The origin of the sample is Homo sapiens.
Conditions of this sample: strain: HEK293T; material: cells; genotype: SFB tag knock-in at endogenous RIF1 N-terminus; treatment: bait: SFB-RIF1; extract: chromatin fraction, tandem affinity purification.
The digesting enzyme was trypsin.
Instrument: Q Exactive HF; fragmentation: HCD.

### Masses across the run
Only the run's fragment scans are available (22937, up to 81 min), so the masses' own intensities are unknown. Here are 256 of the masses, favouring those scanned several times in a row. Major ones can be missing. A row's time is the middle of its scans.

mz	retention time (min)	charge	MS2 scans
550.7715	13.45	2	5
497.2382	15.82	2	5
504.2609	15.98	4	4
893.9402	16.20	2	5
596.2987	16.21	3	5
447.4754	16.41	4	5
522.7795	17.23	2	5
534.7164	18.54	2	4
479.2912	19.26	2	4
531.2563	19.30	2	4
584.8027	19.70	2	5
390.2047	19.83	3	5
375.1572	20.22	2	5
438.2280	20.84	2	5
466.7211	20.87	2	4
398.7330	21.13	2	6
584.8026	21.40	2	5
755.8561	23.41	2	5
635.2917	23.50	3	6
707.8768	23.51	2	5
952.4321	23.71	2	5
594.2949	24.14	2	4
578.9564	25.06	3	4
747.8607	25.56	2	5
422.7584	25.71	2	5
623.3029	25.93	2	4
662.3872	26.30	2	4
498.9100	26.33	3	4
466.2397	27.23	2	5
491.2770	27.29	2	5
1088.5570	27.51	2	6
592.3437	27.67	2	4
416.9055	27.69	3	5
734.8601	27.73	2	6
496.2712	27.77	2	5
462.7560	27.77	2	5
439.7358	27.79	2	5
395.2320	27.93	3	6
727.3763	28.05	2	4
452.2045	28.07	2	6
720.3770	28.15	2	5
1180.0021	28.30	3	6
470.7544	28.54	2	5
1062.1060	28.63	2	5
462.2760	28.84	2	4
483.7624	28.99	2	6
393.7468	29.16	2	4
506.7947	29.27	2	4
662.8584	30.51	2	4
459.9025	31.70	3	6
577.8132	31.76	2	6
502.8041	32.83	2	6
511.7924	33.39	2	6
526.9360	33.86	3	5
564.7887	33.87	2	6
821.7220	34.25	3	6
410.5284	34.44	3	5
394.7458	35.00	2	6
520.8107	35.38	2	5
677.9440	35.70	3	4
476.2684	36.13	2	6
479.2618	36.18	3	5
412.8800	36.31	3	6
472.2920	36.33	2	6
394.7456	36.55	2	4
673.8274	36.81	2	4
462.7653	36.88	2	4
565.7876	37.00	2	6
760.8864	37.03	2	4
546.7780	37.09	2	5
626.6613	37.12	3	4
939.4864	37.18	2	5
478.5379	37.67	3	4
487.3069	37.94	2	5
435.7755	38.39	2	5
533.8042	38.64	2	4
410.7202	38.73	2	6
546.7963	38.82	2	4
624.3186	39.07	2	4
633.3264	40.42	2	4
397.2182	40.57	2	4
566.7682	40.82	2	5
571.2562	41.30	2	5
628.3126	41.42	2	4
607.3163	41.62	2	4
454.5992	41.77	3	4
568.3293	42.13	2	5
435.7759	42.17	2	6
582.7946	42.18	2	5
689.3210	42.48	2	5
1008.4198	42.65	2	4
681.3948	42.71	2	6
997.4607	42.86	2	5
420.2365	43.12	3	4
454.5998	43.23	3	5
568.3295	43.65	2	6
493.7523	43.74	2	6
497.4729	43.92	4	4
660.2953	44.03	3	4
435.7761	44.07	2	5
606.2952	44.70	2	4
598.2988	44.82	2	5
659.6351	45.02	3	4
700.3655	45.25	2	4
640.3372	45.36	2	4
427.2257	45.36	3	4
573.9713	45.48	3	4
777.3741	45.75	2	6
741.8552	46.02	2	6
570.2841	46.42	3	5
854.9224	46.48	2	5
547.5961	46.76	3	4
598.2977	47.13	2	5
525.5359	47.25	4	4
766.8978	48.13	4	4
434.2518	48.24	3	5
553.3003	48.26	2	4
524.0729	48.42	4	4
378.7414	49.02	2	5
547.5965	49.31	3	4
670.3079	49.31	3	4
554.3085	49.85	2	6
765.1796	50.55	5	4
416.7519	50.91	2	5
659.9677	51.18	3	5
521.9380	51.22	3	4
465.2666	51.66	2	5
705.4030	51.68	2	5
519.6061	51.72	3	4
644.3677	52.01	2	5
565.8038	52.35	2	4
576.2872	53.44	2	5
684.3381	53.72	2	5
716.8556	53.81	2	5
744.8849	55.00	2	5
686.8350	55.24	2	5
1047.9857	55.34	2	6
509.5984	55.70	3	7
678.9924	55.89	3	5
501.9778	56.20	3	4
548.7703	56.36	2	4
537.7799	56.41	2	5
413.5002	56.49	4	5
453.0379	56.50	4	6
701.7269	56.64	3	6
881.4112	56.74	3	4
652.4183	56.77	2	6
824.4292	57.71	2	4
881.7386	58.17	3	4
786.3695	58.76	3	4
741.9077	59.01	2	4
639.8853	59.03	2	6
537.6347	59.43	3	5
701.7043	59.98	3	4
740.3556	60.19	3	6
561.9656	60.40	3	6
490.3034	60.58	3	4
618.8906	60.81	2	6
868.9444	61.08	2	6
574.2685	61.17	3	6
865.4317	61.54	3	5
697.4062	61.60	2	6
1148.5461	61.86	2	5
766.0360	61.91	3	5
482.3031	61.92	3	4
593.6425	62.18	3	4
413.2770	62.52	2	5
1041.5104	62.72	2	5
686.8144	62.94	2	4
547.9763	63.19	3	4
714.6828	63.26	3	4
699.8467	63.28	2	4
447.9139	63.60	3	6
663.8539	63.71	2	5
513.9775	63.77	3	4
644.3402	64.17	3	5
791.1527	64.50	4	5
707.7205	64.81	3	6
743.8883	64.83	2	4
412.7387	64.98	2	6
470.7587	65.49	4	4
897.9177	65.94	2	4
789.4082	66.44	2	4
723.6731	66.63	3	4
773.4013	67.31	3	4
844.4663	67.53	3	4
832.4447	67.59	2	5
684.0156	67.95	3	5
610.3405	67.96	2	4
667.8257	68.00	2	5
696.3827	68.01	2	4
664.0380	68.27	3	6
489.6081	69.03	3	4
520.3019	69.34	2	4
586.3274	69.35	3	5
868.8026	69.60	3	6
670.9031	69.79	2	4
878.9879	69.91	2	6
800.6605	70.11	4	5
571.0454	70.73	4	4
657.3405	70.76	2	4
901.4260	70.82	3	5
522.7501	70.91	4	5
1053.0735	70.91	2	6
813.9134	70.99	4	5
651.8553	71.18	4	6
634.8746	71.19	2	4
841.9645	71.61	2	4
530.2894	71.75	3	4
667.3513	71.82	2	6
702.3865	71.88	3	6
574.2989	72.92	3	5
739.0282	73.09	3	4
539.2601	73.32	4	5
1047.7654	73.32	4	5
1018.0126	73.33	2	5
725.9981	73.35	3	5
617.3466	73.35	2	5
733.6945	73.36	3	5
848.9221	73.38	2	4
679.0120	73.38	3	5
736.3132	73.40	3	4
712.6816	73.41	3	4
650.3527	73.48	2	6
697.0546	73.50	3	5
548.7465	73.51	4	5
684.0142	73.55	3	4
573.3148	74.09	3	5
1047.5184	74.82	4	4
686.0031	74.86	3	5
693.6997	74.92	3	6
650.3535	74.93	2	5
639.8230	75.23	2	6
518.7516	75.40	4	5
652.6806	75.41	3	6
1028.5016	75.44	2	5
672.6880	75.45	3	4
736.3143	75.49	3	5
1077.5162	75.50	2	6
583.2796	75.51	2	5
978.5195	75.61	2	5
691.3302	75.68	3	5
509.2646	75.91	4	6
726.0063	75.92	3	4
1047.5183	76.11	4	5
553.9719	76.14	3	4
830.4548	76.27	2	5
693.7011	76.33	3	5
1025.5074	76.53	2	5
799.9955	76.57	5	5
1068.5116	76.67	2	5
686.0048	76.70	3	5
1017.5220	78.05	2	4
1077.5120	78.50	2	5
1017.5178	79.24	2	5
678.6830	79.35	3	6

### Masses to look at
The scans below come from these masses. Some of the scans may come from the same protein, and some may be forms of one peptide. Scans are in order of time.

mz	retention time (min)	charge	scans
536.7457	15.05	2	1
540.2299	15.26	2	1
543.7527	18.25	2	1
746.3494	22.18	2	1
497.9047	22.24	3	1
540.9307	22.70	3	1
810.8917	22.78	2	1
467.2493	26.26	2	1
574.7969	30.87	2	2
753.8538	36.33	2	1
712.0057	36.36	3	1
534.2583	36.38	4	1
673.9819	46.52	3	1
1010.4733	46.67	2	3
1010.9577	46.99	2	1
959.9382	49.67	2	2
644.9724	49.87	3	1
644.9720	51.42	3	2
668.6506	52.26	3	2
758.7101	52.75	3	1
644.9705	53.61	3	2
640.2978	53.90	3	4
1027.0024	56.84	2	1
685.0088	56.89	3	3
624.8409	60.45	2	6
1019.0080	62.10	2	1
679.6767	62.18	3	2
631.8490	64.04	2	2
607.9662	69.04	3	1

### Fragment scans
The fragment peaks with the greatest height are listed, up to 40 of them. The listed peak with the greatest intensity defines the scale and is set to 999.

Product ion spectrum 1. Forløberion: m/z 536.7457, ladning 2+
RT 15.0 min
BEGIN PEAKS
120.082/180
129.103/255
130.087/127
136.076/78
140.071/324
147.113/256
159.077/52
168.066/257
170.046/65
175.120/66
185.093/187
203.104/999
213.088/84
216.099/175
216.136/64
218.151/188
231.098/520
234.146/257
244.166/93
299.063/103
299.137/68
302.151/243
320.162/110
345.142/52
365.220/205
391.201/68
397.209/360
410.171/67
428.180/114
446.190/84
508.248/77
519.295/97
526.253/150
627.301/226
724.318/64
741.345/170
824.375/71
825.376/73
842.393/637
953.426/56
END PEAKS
Explained peaks: y1 +K (147.113) | y2 +S (234.146) | y3 +Y (397.209) | y4 +E (526.253) | y5 +T (627.301) | y6 +N (741.345) | y7 +T (842.393) | b2 +TE (231.098) | b4 +TN (446.190) | y1-H2O (129.103) | y1-NH3 (130.087) | y2-H2O (216.136) | y6-NH3 (724.318) | y7-H2O (824.375) | y8-H2O (953.426) | b2-H2O (213.088) | b4-H2O (428.180) | a2 (203.104) | internal TN (216.099) | internal ETN (345.142) | imm Y (136.076) | y7-H2O 13C (825.376)
Peptide: TETNTEYSK
Confidence: secure
Protein: Telomere-associated protein RIF1 (RIF1, Q5UIP0)

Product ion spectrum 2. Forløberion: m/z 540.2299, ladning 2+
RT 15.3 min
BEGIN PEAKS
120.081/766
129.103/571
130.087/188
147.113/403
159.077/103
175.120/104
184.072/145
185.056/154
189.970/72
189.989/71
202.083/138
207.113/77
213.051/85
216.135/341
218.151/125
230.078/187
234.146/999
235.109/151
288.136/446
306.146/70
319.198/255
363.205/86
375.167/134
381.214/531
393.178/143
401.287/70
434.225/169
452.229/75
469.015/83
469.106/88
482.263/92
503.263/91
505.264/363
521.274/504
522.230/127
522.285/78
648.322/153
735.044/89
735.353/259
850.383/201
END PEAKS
Explained peaks: y1 +K (147.113) | y2 +A (218.151) | y3 +T (319.198) | y4 +D (434.225) | y5 +A (505.264) | y6 +E[+14.0157] (648.322) | y7 +S (735.353) | y8 +D (850.383) | b2 +ND (230.078) | y1-H2O (129.103) | y1-NH3 (130.087) | b2-NH3 (213.051) | a2 (202.083)
Peptide: NDDSE[+14.0157]ADTAK
Confidence: probable
Protein: Telomere-associated protein RIF1 (RIF1, Q5UIP0)

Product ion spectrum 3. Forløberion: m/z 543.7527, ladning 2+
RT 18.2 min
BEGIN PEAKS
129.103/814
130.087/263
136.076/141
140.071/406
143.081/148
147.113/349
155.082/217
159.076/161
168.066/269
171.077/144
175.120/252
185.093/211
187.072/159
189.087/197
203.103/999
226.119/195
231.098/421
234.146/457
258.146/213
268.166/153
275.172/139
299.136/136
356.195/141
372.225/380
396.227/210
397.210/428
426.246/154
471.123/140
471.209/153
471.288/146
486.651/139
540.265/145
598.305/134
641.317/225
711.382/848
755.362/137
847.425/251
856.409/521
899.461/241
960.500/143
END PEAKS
Compared with scan 1, the neutral mass is about 14.01 Da heavier. Recurring here: scan 1's b2, y1, y2 and y3. Shifted by that mass: that scan's y4 to 540.265, y5 to 641.317, y6 to 755.362, y7 to 856.409.
Explained peaks: y1 +K (147.113) | y2 +S (234.146) | y3 +Y (397.210) | y4 +E[+14.0157] (540.265) | y5 +T (641.317) | y6 +N (755.362) | y7 +T (856.409) | b2 +TE (231.098) | y1-H2O (129.103) | y1-NH3 (130.087) | a2 (203.103) | imm Y (136.076)
Peptide: TETNTE[+14.0157]YSK
Confidence: probable
Protein: Telomere-associated protein RIF1 (RIF1, Q5UIP0)

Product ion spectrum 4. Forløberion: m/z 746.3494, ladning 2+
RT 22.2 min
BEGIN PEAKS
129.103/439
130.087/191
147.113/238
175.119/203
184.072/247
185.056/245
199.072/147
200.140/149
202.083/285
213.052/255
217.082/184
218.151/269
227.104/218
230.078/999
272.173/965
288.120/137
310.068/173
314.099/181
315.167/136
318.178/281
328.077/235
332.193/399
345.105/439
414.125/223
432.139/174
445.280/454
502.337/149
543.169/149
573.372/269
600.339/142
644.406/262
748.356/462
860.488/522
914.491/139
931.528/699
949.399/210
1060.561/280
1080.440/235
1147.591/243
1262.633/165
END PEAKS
Against scan 2, the neutral mass is about 412.24 Da heavier. Recurring here: scan 2's b2, y1 and y2. Shifted by that mass: scan 2's y6 to 1060.561 (y10 here), y7 to 1147.591 (y11 here), y8 to 1262.633 (y12 here).
Explained peaks: y1 +K (147.113) | y2 +A (218.151) | y3 +N (332.193) | y4 +L (445.280) | y5 +K (573.372) | y6 +A (644.406) | y8 +DT (860.488) | y9 +A (931.528) | y10 +E (1060.561) | y11 +S (1147.591) | y12 +D (1262.633) | b2 +ND (230.078) | b3 +D (345.105) | b4 +S (432.139) | y1-H2O (129.103) | y1-NH3 (130.087) | y2-H2O (200.140) | y3-NH3 (315.167) | y9-NH3 (914.491) | b2-NH3 (213.052) | b3-NH3 (328.077) | b4-H2O (414.125) | b5-H2O (543.169) | a2 (202.083) | internal SE-H2O (199.072) | internal SE (217.082) | internal SEA (288.120)
Peptide: NDDSEADTAKLNAK
Confidence: secure
Protein: Telomere-associated protein RIF1 (RIF1, Q5UIP0)

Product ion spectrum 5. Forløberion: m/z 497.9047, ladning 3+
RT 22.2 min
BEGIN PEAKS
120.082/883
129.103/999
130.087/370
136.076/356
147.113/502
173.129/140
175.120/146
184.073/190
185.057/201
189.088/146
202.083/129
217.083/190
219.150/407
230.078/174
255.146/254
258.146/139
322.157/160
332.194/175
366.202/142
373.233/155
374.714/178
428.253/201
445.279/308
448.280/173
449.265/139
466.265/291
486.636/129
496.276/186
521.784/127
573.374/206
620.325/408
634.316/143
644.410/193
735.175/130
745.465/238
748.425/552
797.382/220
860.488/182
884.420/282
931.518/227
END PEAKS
Same neutral mass as scan 4, at another charge and at about the same time. The peaks in common include that scan's b2, y1, y3, y4, y5, y6, y8 and y9.
Explained peaks: y1 +K (147.113) | y3 +NA (332.194) | y4 +L (445.279) | y5 +K (573.374) | y6 +A (644.410) | y7 +T (745.465) | y7(2+) (373.233) | y8 +D (860.488) | y9 +A (931.518) | y9(2+) (466.265) | b2 +ND (230.078) | y1-H2O (129.103) | y1-NH3 (130.087) | y4-NH3 (428.253) | y10-H2O(2+) (521.784) | a2 (202.083)
Peptide: NDDSEADTAKLNAK
Confidence: secure
Protein: Telomere-associated protein RIF1 (RIF1, Q5UIP0)

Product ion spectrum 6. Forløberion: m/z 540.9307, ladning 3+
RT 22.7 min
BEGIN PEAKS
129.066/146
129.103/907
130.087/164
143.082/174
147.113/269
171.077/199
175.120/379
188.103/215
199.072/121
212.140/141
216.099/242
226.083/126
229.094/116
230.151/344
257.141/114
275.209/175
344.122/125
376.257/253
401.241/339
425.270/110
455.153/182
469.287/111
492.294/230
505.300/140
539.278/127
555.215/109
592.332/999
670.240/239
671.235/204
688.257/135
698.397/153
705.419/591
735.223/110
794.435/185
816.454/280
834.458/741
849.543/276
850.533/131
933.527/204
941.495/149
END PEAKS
Explained peaks: y1 +K (147.113) | y2 +K (275.209) | y3 +T (376.257) | y4 +E (505.300) | y5 +S (592.332) | y6 +I (705.419) | y7 +E (834.458) | y8 +V (933.527) | b2 +NT (216.099) | b6 (688.257) | y1-H2O (129.103) | y1-NH3 (130.087) | y7-H2O (816.454) | b2-NH3 (199.072) | b5-H2O (555.215) | b6-H2O (670.240) | b6-NH3 (671.235) | a2 (188.103) | internal TK-H2O (212.140) | internal NN (229.094) | internal TK (230.151) | internal NND (344.122)
Peptide: NTENNDVEISETKK
Confidence: secure
Protein: Telomere-associated protein RIF1 (RIF1, Q5UIP0)

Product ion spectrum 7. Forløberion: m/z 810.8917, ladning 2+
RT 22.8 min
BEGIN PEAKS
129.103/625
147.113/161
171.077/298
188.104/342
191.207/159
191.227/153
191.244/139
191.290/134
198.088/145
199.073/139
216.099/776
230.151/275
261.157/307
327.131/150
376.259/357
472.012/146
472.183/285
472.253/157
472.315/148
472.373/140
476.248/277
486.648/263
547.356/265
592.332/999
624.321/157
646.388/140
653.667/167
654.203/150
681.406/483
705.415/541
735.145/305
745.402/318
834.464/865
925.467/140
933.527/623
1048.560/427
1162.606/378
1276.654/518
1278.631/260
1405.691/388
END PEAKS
The same neutral mass as scan 6, at another charge and at about the same time. The peaks in common include that scan's b2, y1, y3, y5, y6, y7 and y8.
Explained peaks: y1 +K (147.113) | y3 +TK (376.259) | y5 +SE (592.332) | y6 +I (705.415) | y7 +E (834.464) | y8 +V (933.527) | y9 +D (1048.560) | y10 +N (1162.606) | y11 +N (1276.654) | y12 +E (1405.691) | b2 +NT (216.099) | y1-H2O (129.103) | b2-H2O (198.088) | b2-NH3 (199.073) | b3-H2O (327.131) | a2 (188.104) | internal TK (230.151)
Peptide: NTENNDVEISETKK
Confidence: secure
Protein: Telomere-associated protein RIF1 (RIF1, Q5UIP0)

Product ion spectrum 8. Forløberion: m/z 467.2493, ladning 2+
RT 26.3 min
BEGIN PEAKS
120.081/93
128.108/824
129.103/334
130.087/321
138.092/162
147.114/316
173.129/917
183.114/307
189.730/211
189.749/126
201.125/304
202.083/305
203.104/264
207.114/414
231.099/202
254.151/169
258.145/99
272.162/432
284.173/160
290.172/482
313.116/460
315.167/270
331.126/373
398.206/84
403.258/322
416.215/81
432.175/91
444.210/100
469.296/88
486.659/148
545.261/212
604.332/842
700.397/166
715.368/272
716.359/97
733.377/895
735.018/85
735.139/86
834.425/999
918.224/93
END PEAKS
Explained peaks: y1 +K (147.114) | y2 +E[+14.0157] (290.172) | y3 +L (403.258) | y5 +SN (604.332) | y6 +E (733.377) | y7 +T (834.425) | b2 +VT (201.125) | y1-H2O (129.103) | y1-NH3 (130.087) | y2-H2O (272.162) | y6-H2O (715.368) | b2-H2O (183.114) | a2 (173.129) | internal SN (202.083) | internal TE-CO (203.104) | internal TE (231.099) | internal ESN-H2O (313.116) | internal SNL (315.167) | internal ESN (331.126) | internal TESN (432.175) | internal ESNL (444.210)
Peptide: VTESNLE[+14.0157]K
Confidence: probable
Protein: Telomere-associated protein RIF1 (RIF1, Q5UIP0)

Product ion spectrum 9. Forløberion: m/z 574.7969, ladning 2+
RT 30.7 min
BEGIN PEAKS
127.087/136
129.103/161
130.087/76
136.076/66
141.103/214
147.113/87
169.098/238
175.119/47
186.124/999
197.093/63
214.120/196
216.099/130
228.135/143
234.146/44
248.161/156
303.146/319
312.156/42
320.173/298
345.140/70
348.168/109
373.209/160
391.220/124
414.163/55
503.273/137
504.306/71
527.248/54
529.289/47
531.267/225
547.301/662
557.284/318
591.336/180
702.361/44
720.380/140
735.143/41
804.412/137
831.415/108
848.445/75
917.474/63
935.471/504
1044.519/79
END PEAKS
Explained peaks: y1 +K (147.113) | y2 +T (248.161) | y3 +E[+14.0157] (391.220) | y4 +L (504.306) | y5 +S (591.336) | y6 +E (720.380) | y7 +Q (848.445) | y8 +S (935.471) | b2 +NV (214.120) | y1-H2O (129.103) | y1-NH3 (130.087) | y3-H2O (373.209) | y7-NH3 (831.415) | b2-NH3 (197.093) | a2 (186.124) | internal SQ (216.099) | internal SQE (345.140)
Peptide: NVSQESLE[+14.0157]TK
Confidence: probable
Protein: Telomere-associated protein RIF1 (RIF1, Q5UIP0)

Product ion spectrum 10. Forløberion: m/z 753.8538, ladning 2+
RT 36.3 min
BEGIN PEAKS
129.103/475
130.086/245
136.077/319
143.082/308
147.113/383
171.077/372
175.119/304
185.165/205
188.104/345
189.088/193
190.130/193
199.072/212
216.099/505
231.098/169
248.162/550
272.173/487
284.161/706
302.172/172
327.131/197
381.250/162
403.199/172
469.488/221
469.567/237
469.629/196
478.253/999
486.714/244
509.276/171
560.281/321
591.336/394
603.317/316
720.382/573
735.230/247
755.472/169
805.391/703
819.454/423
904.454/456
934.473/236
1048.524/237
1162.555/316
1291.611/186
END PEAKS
Against scan 7, the neutral mass is about 114.08 Da lighter. Shared peaks include scan 7's b2 and y1. Shifted by that mass: scan 7's y5 to 478.253 (y4 here), y6 to 591.336 (y5 here), y7 to 720.382 (y6 here), y8 to 819.454 (y7 here), y9 to 934.473 (y8 here).
Explained peaks: y1 +K (147.113) | y2 +T (248.162) | y4 +SE[+14.0157] (478.253) | y5 +I (591.336) | y6 +E (720.382) | y7 +V (819.454) | y8 +D (934.473) | y9 +N (1048.524) | y10 +N (1162.555) | y11 +E (1291.611) | b2 +NT (216.099) | y1-H2O (129.103) | y1-NH3 (130.086) | b2-NH3 (199.072) | b3-H2O (327.131) | a2 (188.104) | internal TE (231.098)
Peptide: NTENNDVEISE[+14.0157]TK
Confidence: probable
Protein: Telomere-associated protein RIF1 (RIF1, Q5UIP0)

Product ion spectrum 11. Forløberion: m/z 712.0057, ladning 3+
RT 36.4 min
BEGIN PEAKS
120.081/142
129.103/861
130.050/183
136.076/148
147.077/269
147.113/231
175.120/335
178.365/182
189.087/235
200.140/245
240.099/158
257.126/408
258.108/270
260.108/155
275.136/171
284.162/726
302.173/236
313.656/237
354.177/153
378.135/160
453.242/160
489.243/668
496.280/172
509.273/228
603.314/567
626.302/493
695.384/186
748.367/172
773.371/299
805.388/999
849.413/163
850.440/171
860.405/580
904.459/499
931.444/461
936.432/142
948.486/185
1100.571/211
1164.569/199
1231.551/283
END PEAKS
Explained peaks: y1 +R (175.120) | y4 +GQE (489.243) | y5 +H (626.302) | y5(2+) (313.656) | y6 +F (773.371) | y7 +S (860.405) | y8 +A (931.444) | y11 +GNE (1231.551) | b2 +AK (200.140) | b3-NH3 (284.162) | internal TM[+15.9949]E (378.135) | imm F (120.081)
Peptide: AKTM[+15.9949]ELNVGNEASFHGQER
Confidence: probable
Protein: Telomere-associated protein RIF1 (RIF1, Q5UIP0)

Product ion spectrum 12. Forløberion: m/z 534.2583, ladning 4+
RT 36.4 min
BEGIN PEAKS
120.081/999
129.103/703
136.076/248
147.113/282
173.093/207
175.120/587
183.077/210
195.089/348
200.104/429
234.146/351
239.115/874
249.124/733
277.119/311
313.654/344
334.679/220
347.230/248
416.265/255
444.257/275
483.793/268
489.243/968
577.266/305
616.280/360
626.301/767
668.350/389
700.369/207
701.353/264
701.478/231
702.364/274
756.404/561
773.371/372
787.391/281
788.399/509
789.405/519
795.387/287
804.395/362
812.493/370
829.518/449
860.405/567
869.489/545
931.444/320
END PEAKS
The same neutral mass as scan 11, at another charge and at about the same time. Shared peaks include scan 11's y1, y4, y5, y5(2+), y6, y7 and y8.
Explained peaks: y1 +R (175.120) | y4 +GQE (489.243) | y5 +H (626.301) | y5(2+) (313.654) | y6 +F (773.371) | y7 +S (860.405) | y8 +A (931.444) | y11(2+) +GNE (616.280) | b5 (577.266) | b7 +LN (804.395) | imm F (120.081)
Peptide: AKTM[+15.9949]ELNVGNEASFHGQER
Confidence: secure
Protein: Telomere-associated protein RIF1 (RIF1, Q5UIP0)

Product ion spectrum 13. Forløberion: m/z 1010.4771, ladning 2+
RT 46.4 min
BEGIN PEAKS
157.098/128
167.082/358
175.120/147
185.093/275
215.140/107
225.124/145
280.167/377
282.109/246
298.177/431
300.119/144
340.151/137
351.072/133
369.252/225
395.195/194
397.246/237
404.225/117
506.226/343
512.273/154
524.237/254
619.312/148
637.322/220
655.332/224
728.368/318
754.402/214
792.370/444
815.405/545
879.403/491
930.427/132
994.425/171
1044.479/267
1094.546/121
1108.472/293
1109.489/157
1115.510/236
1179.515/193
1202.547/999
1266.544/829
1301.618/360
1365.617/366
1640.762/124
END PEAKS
Explained peaks: y1 +R (175.120) | y3 +QT (404.225) | y7 (792.370) | y8 +S (879.403) | y9 +D (994.425) | y10 +N (1108.472) | y11 +A (1179.515) | y12 +S (1266.544) | y13 +V (1365.617) | b6 (655.332) | b7 +V (754.402) | y7-CH4SO (728.368) | y8-CH4SO (815.405) | y9-CH4SO (930.427) | y10-CH4SO (1044.479) | y11-CH4SO (1115.510) | y12-CH4SO (1202.547) | y13-CH4SO (1301.618) | b2-H2O (225.124) | b3-H2O (340.151) | b5-H2O (524.237) | b6-H2O (637.322) | a2 (215.140) | internal PSL-H2O (280.167) | internal DPS-H2O (282.109) | internal PSL (298.177) | internal DPS (300.119) | internal PSLV (397.246)
Peptide: ELDPSLVSANDSPSGM[+15.9949]QTR
Confidence: secure
Protein: Telomere-associated protein RIF1 (RIF1, Q5UIP0)

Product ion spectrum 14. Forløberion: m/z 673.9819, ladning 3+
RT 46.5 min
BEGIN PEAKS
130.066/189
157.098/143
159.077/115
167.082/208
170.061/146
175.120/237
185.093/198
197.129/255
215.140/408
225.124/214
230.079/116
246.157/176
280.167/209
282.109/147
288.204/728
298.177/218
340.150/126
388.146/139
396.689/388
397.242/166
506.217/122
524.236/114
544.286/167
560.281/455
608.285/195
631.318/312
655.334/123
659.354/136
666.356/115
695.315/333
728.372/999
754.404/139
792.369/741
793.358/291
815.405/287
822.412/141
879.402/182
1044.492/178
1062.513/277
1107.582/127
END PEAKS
Same neutral mass as scan 13, in a different charge state and at about the same time. Shared peaks include scan 13's b6, b7, y1, y7 and y8.
Explained peaks: y1 +R (175.120) | y5 (608.285) | y6 +S (695.315) | y7 +P (792.369) | y7(2+) (396.689) | y8 +S (879.402) | b6 (655.334) | b7 +V (754.404) | y5-CH4SO (544.286) | y6-CH4SO (631.318) | y7-CH4SO (728.372) | y8-CH4SO (815.405) | b2-H2O (225.124) | b3-H2O (340.150) | b5-H2O (524.236) | a2 (215.140) | internal PSL-H2O (280.167) | internal PSL (298.177) | internal SAND (388.146)
Peptide: ELDPSLVSANDSPSGM[+15.9949]QTR
Confidence: probable
Protein: Telomere-associated protein RIF1 (RIF1, Q5UIP0)

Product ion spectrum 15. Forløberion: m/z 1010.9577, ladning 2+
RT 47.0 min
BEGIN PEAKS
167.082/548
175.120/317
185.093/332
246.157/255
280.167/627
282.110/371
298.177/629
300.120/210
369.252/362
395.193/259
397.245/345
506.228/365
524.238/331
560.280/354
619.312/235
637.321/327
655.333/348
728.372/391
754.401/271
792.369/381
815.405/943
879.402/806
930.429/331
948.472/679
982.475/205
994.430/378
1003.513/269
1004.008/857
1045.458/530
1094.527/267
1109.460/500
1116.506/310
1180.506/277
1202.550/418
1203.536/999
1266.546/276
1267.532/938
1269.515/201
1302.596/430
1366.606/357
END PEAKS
Compared with scan 13, this peptide measures about 0.96 Da heavier. Shared peaks include scan 13's b6, b7, y1, y7, y8 and y9. Moved by the same mass: that scan's y12 to 1267.532, y13 to 1366.606.
Explained peaks: y1 +R (175.120) | y7 (792.369) | y8 +S (879.402) | y9 +D (994.430) | y10 +N[+0.9840] (1109.460) | y11 +A (1180.506) | y12 +S (1267.532) | y13 +V (1366.606) | b6 (655.333) | b7 +V (754.401) | y7-CH4SO (728.372) | y8-CH4SO (815.405) | y9-CH4SO (930.429) | y10-CH4SO (1045.458) | y12-CH4SO (1203.536) | y13-CH4SO (1302.596) | b5-H2O (524.238) | b6-H2O (637.321) | internal PSL-H2O (280.167) | internal DPS-H2O (282.110) | internal PSL (298.177) | internal DPS (300.120) | internal PSLV (397.245)
Peptide: ELDPSLVSAN[+0.9840]DSPSGM[+15.9949]QTR
Confidence: favoured
Runners-up: ELDPSLVSAN[+0.9840]DSP[+15.9949]SGMQTR [outside chance]
Protein: Telomere-associated protein RIF1 (RIF1, Q5UIP0)

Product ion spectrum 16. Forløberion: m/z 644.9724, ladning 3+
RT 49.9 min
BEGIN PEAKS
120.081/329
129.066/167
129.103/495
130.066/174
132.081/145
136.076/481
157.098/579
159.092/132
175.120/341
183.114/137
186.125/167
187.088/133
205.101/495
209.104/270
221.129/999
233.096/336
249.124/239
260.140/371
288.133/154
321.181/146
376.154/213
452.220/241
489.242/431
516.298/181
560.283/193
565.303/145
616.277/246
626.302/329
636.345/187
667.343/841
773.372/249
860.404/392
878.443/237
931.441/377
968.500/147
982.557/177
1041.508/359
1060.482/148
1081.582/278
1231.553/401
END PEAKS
Relative to scan 11, the neutral mass is about 201.10 Da lighter. Shared peaks include that scan's y1, y5, y6, y7, y8 and y11.
Explained peaks: y1 +R (175.120) | y5 (626.302) | y6 +F (773.372) | y7 +S (860.404) | y8 +A (931.441) | y9 +E (1060.482) | y11 +GN (1231.553) | y11(2+) (616.277) | b2 +TM (233.096) | b3 +E[+14.0157] (376.154) | b4 +L (489.242) | a2 (205.101) | imm F (120.081)
Peptide: TME[+14.0157]LNVGNEASFHGQER
Confidence: probable
Protein: Telomere-associated protein RIF1 (RIF1, Q5UIP0)

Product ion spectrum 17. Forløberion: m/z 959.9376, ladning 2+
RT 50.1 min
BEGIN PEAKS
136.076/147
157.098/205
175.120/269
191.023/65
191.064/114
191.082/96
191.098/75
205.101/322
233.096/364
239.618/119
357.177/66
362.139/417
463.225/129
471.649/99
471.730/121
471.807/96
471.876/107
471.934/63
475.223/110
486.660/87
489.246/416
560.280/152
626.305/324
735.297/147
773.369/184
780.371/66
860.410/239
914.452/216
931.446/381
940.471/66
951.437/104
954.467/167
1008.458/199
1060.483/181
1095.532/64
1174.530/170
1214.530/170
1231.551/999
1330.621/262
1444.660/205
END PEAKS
Compared with scan 16, this peptide measures about 14.03 Da lighter. Recurring here: scan 16's b2, y1, y5, y6, y7, y8, y9 and y11.
Explained peaks: y1 +R (175.120) | y4 +GQE (489.246) | y5 +H (626.305) | y6 +F (773.369) | y7 +S (860.410) | y8 +A (931.446) | y9 +E (1060.483) | y10 +N (1174.530) | y11 +G (1231.551) | y12 +V (1330.621) | y13 +N (1444.660) | b2 +TM (233.096) | b3 +E (362.139) | b4 +L (475.223) | y11-NH3 (1214.530) | a2 (205.101) | precursor-NH3(2+) (951.437) | internal VG (157.098) | internal ELN (357.177)
Peptide: TMELNVGNEASFHGQER
Confidence: secure
Protein: Telomere-associated protein RIF1 (RIF1, Q5UIP0)

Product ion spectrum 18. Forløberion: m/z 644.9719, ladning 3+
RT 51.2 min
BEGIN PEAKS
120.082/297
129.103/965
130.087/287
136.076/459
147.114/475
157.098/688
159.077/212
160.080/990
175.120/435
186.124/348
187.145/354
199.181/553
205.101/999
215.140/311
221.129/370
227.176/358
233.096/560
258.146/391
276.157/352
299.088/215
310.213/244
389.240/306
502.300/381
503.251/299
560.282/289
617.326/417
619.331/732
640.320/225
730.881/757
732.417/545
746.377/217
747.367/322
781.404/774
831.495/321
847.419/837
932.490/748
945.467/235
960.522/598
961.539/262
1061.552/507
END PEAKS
Explained peaks: y1 +R (175.120) | y5 (640.320) | y8 +ASF (945.467) | b2 +TM (233.096) | a2 (205.101) | imm F (120.082)
Peptide: TMELNVGNEASFHGQE[+14.0157]R
Confidence: uncertain
Protein: Telomere-associated protein RIF1 (RIF1, Q5UIP0), if the peptide is right

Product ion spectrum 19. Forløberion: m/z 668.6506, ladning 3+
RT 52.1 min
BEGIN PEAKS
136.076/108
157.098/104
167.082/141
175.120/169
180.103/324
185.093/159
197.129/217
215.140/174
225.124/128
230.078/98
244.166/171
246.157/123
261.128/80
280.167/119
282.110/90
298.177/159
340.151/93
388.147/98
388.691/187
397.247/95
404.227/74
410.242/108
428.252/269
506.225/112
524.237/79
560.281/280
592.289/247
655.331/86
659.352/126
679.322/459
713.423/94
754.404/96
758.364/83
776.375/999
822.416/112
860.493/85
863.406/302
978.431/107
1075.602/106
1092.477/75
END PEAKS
Against scan 14, the neutral mass is about 15.99 Da lighter. Shared peaks include that scan's b6, b7 and y1. Moved by the same mass, divided by the ion's charge: scan 14's y5 to 592.289, y6 to 679.322, y7 to 776.375, y7(2+) to 388.691, y8 to 863.406.
Explained peaks: y1 +R (175.120) | y3 +QT (404.227) | y5 +GM (592.289) | y6 +S (679.322) | y7 +P (776.375) | y7(2+) (388.691) | y8 +S (863.406) | y9 +D (978.431) | y10 +N (1092.477) | b6 (655.331) | b7 +V (754.404) | y7-H2O (758.364) | b2-H2O (225.124) | b3-H2O (340.151) | b5-H2O (524.237) | a2 (215.140) | internal PS-CO (157.098) | internal PS-H2O (167.082) | internal PS (185.093) | internal ND (230.078) | internal PSL-H2O (280.167) | internal PSL (298.177) | internal SAND (388.147) | internal PSLV (397.247)
Peptide: ELDPSLVSANDSPSGMQTR
Confidence: secure
Protein: Telomere-associated protein RIF1 (RIF1, Q5UIP0)

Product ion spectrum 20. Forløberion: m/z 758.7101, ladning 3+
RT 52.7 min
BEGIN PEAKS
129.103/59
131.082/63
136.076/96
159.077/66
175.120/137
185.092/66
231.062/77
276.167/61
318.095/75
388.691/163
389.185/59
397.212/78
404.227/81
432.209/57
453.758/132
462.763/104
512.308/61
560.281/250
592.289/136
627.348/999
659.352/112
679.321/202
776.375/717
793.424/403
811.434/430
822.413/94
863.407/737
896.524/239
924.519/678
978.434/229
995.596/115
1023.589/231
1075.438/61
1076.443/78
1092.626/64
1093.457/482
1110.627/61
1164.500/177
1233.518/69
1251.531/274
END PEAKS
Relative to scan 19, this peptide measures about 270.18 Da heavier. Shared peaks include that scan's y1, y3, y5, y6, y7, y7(2+), y8 and y9.
Explained peaks: y1 +R (175.120) | y2 +T (276.167) | y3 +Q (404.227) | y5 +GM (592.289) | y6 +S (679.321) | y7 +P (776.375) | y7(2+) (388.691) | y8 +S (863.407) | y8(2+) (432.209) | y9 +D (978.434) | y10 +N[+0.9840] (1093.457) | y11 +A (1164.500) | y12 +S (1251.531) | b5 (627.348) | b7 +PS (811.434) | b8 +L (924.519) | b8(2+) (462.763) | b9 +V (1023.589) | b10 +S (1110.627) | y10-NH3 (1076.443) | y12-H2O (1233.518) | b7-H2O (793.424) | b7-H2O(2+) (397.212) | b8-H2O(2+) (453.758) | a8 (896.524) | a9 (995.596) | internal SA-CO (131.082) | internal SA (159.077) | internal PS (185.092) | internal N[+0.9840]D (231.062) | internal N[+0.9840]DS (318.095)
Peptide: LRELDPSLVSAN[+0.9840]DSPSGMQTR
Confidence: secure
Protein: Telomere-associated protein RIF1 (RIF1, Q5UIP0)

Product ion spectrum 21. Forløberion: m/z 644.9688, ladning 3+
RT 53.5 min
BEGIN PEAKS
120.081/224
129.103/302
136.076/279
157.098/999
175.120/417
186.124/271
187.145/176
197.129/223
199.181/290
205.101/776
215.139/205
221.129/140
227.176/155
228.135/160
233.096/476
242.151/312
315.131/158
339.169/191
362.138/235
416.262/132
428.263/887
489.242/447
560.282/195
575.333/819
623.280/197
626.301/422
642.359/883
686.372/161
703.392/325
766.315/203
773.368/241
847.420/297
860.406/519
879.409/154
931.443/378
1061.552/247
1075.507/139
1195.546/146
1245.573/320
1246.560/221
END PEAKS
Same precursor as scan 16, but 4 min later. A modification may sit on another residue here, which would move the fragments between the two sites. The peaks in common include scan 16's b2, y1, y5, y6, y7 and y8.
Explained peaks: y1 +R (175.120) | y4 +GQE (489.242) | y5 +H (626.301) | y6 +F (773.368) | y7 +S (860.406) | y8 +A (931.443) | y11 +GNE[+14.0157] (1245.573) | y11(2+) (623.280) | b2 +TM (233.096) | b3 +E (362.138) | a2 (205.101) | internal GNE[+14.0157] (315.131) | imm F (120.081)
Peptide: TMELNVGNE[+14.0157]ASFHGQER
Confidence: probable
Protein: Telomere-associated protein RIF1 (RIF1, Q5UIP0)

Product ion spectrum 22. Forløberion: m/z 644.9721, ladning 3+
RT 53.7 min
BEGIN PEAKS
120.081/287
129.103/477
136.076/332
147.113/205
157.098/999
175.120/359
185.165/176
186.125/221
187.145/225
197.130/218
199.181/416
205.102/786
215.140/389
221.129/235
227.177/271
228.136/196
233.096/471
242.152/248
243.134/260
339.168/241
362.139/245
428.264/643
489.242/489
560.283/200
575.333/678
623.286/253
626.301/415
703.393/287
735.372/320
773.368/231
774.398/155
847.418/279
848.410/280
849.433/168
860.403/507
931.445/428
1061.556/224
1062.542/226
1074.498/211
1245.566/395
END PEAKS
Same precursor as scan 16, but 4 min later. A modification may sit on another residue here, which would move the fragments between the two sites. The peaks in common include that scan's b2, y1, y5, y6, y7 and y8.
Explained peaks: y1 +R (175.120) | y4 +GQE (489.242) | y5 +H (626.301) | y6 +F (773.368) | y7 +S (860.403) | y8 +A (931.445) | y9 +E[+14.0157] (1074.498) | y11 +GN (1245.566) | y11(2+) (623.286) | b2 +TM (233.096) | b3 +E (362.139) | a2 (205.102) | imm F (120.081)
Peptide: TMELNVGNE[+14.0157]ASFHGQER
Confidence: probable
Protein: Telomere-associated protein RIF1 (RIF1, Q5UIP0)

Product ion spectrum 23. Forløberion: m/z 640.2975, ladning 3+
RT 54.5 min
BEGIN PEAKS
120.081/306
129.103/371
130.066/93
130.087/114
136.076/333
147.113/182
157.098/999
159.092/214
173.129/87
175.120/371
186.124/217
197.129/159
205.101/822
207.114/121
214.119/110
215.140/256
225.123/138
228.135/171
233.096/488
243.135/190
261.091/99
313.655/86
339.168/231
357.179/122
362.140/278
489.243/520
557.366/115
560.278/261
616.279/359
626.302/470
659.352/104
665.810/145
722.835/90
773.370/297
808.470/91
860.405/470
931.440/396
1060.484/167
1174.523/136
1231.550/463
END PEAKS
The same neutral mass as scan 17, in a different charge state, but 4 min later. Recurring here: that scan's y4, y5, y6, y7, y8, y9, y10 and y11.
Explained peaks: y1 +R (175.120) | y4 +GQE (489.243) | y5 +H (626.302) | y5(2+) (313.655) | y6 +F (773.370) | y7 +S (860.405) | y8 +A (931.440) | y9 +E (1060.484) | y10 +N (1174.523) | y11 +G (1231.550) | y11(2+) (616.279) | y12(2+) +V (665.810) | y13(2+) +N (722.835) | b2 +TM (233.096) | b3 +E (362.140) | a2 (205.101) | internal VG-CO (129.103) | internal VG (157.098) | internal NV-CO (186.124) | internal NV (214.119) | internal EL-CO (215.140) | internal EL-H2O (225.123) | internal LN (228.135) | internal EL (243.135) | internal ME (261.091) | internal ELN-H2O (339.168) | internal ELN (357.179) | imm F (120.081)
Peptide: TMELNVGNEASFHGQER
Confidence: secure
Protein: Telomere-associated protein RIF1 (RIF1, Q5UIP0)

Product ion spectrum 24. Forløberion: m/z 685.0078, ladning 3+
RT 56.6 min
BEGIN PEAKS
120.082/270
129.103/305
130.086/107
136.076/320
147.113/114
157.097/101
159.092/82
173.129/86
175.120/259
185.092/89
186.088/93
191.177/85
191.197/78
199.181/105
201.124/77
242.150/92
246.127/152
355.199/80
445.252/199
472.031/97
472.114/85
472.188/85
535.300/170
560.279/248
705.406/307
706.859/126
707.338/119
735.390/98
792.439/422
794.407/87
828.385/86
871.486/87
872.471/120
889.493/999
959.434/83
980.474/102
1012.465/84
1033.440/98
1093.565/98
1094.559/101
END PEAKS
Explained peaks: y1 +R (175.120) | y4 +VNF (535.300) | y6 +GI (705.406) | y7 +S (792.439) | y8 +P (889.493) | y8(2+) (445.252) | y8-H2O (871.486) | y8-NH3 (872.471) | internal PS-CO (157.097) | internal SL-CO (173.129) | internal PS (185.092) | internal SL (201.124) | internal LPSG (355.199) | imm F (120.082)
Peptide: SKENTM[+15.9949]QESLPSGIVNFR
Confidence: probable
Protein: Telomere-associated protein RIF1 (RIF1, Q5UIP0)

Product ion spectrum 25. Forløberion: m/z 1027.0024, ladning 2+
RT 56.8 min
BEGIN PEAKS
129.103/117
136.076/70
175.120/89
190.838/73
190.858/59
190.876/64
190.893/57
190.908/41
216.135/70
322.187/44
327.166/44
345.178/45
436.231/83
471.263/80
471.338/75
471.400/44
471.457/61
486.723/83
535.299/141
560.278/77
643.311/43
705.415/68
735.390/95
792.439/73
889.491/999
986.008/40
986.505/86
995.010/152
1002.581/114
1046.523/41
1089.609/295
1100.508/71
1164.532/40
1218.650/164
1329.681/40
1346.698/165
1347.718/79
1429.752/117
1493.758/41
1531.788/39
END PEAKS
Same neutral mass as scan 24, in a different charge state and at about the same time. Recurring here: scan 24's y1, y4, y6, y7 and y8.
Explained peaks: y1 +R (175.120) | y2 +F (322.187) | y3 +N (436.231) | y4 +V (535.299) | y6 +GI (705.415) | y7 +S (792.439) | y8 +P (889.491) | y9 +L (1002.581) | y10 +S (1089.609) | y11 +E (1218.650) | y12 +Q (1346.698) | y13 +M[+15.9949] (1493.758) | b2 +SK (216.135) | b3 +E (345.178) | b5 +NT (560.278) | b10 (1164.532) | y12-NH3 (1329.681) | y13-CH4SO (1429.752) | b3-H2O (327.166) | b6-CH4SO (643.311) | precursor-CH4SO(2+) (995.010)
Peptide: SKENTM[+15.9949]QESLPSGIVNFR
Confidence: secure
Protein: Telomere-associated protein RIF1 (RIF1, Q5UIP0)

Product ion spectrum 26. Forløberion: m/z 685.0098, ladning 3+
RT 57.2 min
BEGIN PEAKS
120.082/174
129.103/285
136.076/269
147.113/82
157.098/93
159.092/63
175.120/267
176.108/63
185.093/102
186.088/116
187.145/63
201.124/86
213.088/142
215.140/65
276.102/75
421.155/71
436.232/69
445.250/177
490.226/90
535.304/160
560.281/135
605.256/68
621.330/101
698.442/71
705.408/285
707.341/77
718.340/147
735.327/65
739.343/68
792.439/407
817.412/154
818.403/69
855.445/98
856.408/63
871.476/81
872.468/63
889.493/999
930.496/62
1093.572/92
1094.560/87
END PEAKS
Same precursor as scan 24. Shared peaks include that scan's y1, y4, y6, y7, y8 and y8(2+).
Explained peaks: y1 +R (175.120) | y3 +NF (436.232) | y4 +V (535.304) | y6 +GI (705.408) | y7 +S (792.439) | y8 +P (889.493) | y8(2+) (445.250) | y8-H2O (871.476) | y8-NH3 (872.468) | internal PS-CO (157.098) | internal PS (185.093) | internal SL (201.124) | internal M[+15.9949]Q (276.102) | imm F (120.082)
Peptide: SKENTM[+15.9949]QESLPSGIVNFR
Confidence: probable
Protein: Telomere-associated protein RIF1 (RIF1, Q5UIP0)

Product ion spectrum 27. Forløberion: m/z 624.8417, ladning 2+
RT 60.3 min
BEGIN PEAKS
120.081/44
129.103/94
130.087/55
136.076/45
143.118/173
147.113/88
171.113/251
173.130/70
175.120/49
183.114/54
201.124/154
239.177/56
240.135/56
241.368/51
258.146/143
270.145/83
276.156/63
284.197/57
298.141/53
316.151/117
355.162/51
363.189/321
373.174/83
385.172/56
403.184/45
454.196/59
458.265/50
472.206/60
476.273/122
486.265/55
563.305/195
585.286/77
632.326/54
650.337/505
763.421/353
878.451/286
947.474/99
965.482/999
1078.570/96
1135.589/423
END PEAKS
Explained peaks: y1 +K (147.113) | y2 +E (276.156) | y3 +S (363.189) | y4 +L (476.273) | y5 +S (563.305) | y6 +S (650.337) | y7 +I (763.421) | y8 +D (878.451) | y9 +S (965.482) | y10 +I (1078.570) | y11 +G (1135.589) | b2 +IG (171.113) | b3 +I (284.197) | y1-H2O (129.103) | y1-NH3 (130.087) | y2-H2O (258.146) | y4-H2O (458.265) | y6-H2O (632.326) | y9-H2O (947.474) | a2 (143.118) | internal IS-CO (173.130) | internal IS-H2O (183.114) | internal IS (201.124) | internal ISD-H2O (298.141) | internal ISD (316.151) | internal GISD (373.174) | internal SDIS (403.184)
Peptide: IGISDISSLSEK
Confidence: secure
Protein: Telomere-associated protein RIF1 (RIF1, Q5UIP0)

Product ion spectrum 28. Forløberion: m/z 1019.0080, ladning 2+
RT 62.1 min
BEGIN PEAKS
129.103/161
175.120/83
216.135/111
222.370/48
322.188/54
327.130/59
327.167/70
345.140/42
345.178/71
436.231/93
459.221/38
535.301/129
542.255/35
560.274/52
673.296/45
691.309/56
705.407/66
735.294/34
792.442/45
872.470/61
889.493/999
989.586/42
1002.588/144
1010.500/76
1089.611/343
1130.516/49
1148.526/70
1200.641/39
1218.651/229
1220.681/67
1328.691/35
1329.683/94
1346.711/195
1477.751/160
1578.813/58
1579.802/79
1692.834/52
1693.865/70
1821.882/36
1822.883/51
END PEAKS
Relative to scan 25, the neutral mass is about 15.99 Da lighter. The peaks in common include scan 25's y3, y4, y6, y7, y8, y10, y11 and y12. Shifted by that mass: scan 25's b10 to 1148.526, y13 to 1477.751.
Explained peaks: y1 +R (175.120) | y2 +F (322.188) | y3 +N (436.231) | y4 +V (535.301) | y6 +GI (705.407) | y7 +S (792.442) | y8 +P (889.493) | y10 +SL (1089.611) | y11 +E (1218.651) | y12 +Q (1346.711) | y13 +M (1477.751) | y14 +T (1578.813) | y15 +N (1692.834) | y16 +E (1821.882) | b2 +SK (216.135) | b3 +E (345.178) | b4 +N (459.221) | b5 +T (560.274) | b6 +M (691.309) | b10 (1148.526) | y8-NH3 (872.470) | y11-H2O (1200.641) | y12-H2O (1328.691) | y12-NH3 (1329.683) | b3-H2O (327.167) | b5-H2O (542.255) | b6-H2O (673.296) | b10-H2O (1130.516) | precursor-NH3(2+) (1010.500) | internal ENT-H2O (327.130) | internal ENT (345.140) | y16 13C (1822.883)
Peptide: SKENTMQESLPSGIVNFR
Confidence: secure
Protein: Telomere-associated protein RIF1 (RIF1, Q5UIP0)

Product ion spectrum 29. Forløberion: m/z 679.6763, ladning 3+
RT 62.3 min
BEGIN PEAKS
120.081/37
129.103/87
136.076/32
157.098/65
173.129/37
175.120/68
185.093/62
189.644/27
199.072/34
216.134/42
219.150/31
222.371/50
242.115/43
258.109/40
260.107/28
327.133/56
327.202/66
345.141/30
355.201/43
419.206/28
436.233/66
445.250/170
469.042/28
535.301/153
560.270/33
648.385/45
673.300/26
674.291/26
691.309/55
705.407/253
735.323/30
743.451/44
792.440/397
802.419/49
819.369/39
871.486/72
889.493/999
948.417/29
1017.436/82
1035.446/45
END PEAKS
Same neutral mass as scan 28, in a different charge state and at about the same time. Shared peaks include scan 28's b5, b6, y1, y3, y4, y6, y7 and y8.
Explained peaks: y1 +R (175.120) | y3 +NF (436.233) | y4 +V (535.301) | y5 +I (648.385) | y6 +G (705.407) | y7 +S (792.440) | y8 +P (889.493) | y8(2+) (445.250) | b2 +SK (216.134) | b5 +ENT (560.270) | b6 +M (691.309) | b7 +Q (819.369) | b8 +E (948.417) | b9 +S (1035.446) | y3-NH3 (419.206) | y8-H2O (871.486) | b6-H2O (673.300) | b6-NH3 (674.291) | b9-H2O (1017.436) | internal PS-CO (157.098) | internal PS (185.093) | internal PSG (242.115) | internal QE (258.109) | internal MQ (260.107) | internal ENT-H2O (327.133) | internal IVN (327.202) | internal ENT (345.141) | internal LPSG (355.201) | imm F (120.081)
Peptide: SKENTMQESLPSGIVNFR
Confidence: secure
Protein: Telomere-associated protein RIF1 (RIF1, Q5UIP0)

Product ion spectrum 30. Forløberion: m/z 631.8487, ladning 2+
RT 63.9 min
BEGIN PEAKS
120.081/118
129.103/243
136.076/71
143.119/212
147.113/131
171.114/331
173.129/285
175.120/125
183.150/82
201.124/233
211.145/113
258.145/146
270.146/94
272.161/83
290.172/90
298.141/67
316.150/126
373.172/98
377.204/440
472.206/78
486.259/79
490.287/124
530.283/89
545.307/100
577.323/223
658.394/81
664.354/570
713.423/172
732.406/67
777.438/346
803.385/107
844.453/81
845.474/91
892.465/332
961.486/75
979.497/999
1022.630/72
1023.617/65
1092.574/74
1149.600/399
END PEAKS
Against scan 27, this peptide measures about 14.01 Da heavier. Recurring here: scan 27's b2 and y1. Moved by the same mass: that scan's y2 to 290.172, y3 to 377.204, y4 to 490.287, y5 to 577.323, y6 to 664.354.
Explained peaks: y1 +K (147.113) | y2 +E[+14.0157] (290.172) | y3 +S (377.204) | y4 +L (490.287) | y5 +S (577.323) | y6 +S (664.354) | y7 +I (777.438) | y8 +D (892.465) | y9 +S (979.497) | y10 +I (1092.574) | y11 +G (1149.600) | b2 +IG (171.114) | b5 +ISD (486.259) | y1-H2O (129.103) | y2-H2O (272.161) | y9-H2O (961.486) | a2 (143.119) | internal IS-CO (173.129) | internal IS (201.124) | internal GIS (258.145) | internal ISD-H2O (298.141) | internal ISD (316.150) | internal GISD (373.172)
Peptide: IGISDISSLSE[+14.0157]K
Confidence: probable
Protein: Telomere-associated protein RIF1 (RIF1, Q5UIP0)

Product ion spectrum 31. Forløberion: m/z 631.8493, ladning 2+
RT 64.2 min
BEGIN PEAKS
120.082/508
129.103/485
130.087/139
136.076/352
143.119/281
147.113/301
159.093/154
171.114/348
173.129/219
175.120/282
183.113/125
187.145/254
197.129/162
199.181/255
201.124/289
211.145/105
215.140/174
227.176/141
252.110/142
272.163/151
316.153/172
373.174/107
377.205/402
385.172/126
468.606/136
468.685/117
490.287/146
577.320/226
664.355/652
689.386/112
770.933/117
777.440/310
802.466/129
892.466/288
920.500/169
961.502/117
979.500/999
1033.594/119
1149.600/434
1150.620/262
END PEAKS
The same precursor as scan 30 and at about the same time. Shared peaks include scan 30's y3, y4, y5, y6, y7, y8, y9 and y11.
Explained peaks: y1 +K (147.113) | y3 +SE[+14.0157] (377.205) | y4 +L (490.287) | y5 +S (577.320) | y6 +S (664.355) | y7 +I (777.440) | y8 +D (892.466) | y9 +S (979.500) | y11 +GI (1149.600) | b2 +IG (171.114) | y1-H2O (129.103) | y1-NH3 (130.087) | y2-H2O (272.163) | a2 (143.119) | internal IS-CO (173.129) | internal IS-H2O (183.113) | internal IS (201.124) | internal ISD (316.153) | internal GISD (373.174)
Peptide: IGISDISSLSE[+14.0157]K
Confidence: probable
Protein: Telomere-associated protein RIF1 (RIF1, Q5UIP0)

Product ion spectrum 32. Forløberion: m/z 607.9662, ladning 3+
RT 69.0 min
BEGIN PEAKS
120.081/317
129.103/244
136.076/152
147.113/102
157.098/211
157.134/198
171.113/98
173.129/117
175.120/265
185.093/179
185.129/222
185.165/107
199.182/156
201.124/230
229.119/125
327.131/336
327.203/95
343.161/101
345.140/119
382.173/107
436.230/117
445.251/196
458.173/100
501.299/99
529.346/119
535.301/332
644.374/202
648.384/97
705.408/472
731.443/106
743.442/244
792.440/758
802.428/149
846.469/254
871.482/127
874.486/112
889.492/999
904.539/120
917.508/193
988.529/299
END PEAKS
Compared with scan 28, this peptide measures about 215.12 Da lighter. Recurring here: scan 28's y1, y3, y4, y6, y7 and y8. Shifted by that mass: scan 28's b5 to 345.140 (b3 here).
Explained peaks: y1 +R (175.120) | y3 +NF (436.230) | y4 +V (535.301) | y5 +I (648.384) | y6 +G (705.408) | y7 +S (792.440) | y8 +P (889.492) | y8(2+) (445.251) | b3 +ENT (345.140) | y8-H2O (871.482) | b3-H2O (327.131) | b4-H2O (458.173) | internal PS-CO (157.098) | internal GI (171.113) | internal SL-CO (173.129) | internal PS (185.093) | internal SL (201.124) | internal IVN (327.203) | imm F (120.081)
Peptide: ENTMQESLPSGIVNFR
Confidence: secure
Protein: Telomere-associated protein RIF1 (RIF1, Q5UIP0)

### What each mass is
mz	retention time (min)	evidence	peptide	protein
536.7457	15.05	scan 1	TETNTEYSK	RIF1
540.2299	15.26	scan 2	NDDSE[+14.0157]ADTAK	RIF1
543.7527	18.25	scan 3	TETNTE[+14.0157]YSK	RIF1
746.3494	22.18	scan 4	NDDSEADTAKLNAK	RIF1
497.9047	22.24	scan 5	NDDSEADTAKLNAK	RIF1
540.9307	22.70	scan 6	NTENNDVEISETKK	RIF1
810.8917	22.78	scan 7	NTENNDVEISETKK	RIF1
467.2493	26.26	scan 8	VTESNLE[+14.0157]K	RIF1
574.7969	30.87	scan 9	NVSQESLE[+14.0157]TK	RIF1
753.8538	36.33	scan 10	NTENNDVEISE[+14.0157]TK	RIF1
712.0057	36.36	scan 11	AKTM[+15.9949]ELNVGNEASFHGQER	RIF1
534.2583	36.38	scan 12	AKTM[+15.9949]ELNVGNEASFHGQER	RIF1
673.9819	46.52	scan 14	ELDPSLVSANDSPSGM[+15.9949]QTR	RIF1
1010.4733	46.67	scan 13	ELDPSLVSANDSPSGM[+15.9949]QTR	RIF1
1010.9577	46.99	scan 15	ELDPSLVSAN[+0.9840]DSPSGM[+15.9949]QTR (site uncertain)	RIF1
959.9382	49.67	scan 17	TMELNVGNEASFHGQER	RIF1
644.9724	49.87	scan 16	TME[+14.0157]LNVGNEASFHGQER	RIF1
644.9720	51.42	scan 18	TMELNVGNEASFHGQE[+14.0157]R (only a guess)	RIF1, if the peptide is right
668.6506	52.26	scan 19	ELDPSLVSANDSPSGMQTR	RIF1
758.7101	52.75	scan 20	LRELDPSLVSAN[+0.9840]DSPSGMQTR	RIF1
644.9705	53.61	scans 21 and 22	TMELNVGNE[+14.0157]ASFHGQER	RIF1
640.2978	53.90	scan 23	TMELNVGNEASFHGQER	RIF1
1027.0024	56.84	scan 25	SKENTM[+15.9949]QESLPSGIVNFR	RIF1
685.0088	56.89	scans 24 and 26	SKENTM[+15.9949]QESLPSGIVNFR	RIF1
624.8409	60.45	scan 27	IGISDISSLSEK	RIF1
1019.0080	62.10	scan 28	SKENTMQESLPSGIVNFR	RIF1
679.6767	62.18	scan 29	SKENTMQESLPSGIVNFR	RIF1
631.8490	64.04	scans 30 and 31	IGISDISSLSE[+14.0157]K	RIF1
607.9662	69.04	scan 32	ENTMQESLPSGIVNFR	RIF1

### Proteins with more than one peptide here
- Scans 1, 2, 3, 4, 5, 6, 7, 8, 9, 10, 11, 12, 13, 14, 15, 16, 17, 19, 20, 21, 22, 23, 24, 25, 26, 27, 28, 29, 30, 31 and 32: 14 peptides of Telomere-associated protein RIF1 (RIF1, Q5UIP0). These scans cover residues 1700-1711, 1751-1764, 1818-1835, 1871-1880, 1906-1932, 1949-1962, 2085-2093 and 2148-2168 of its 2472 residues. Scan 18 may belong here too.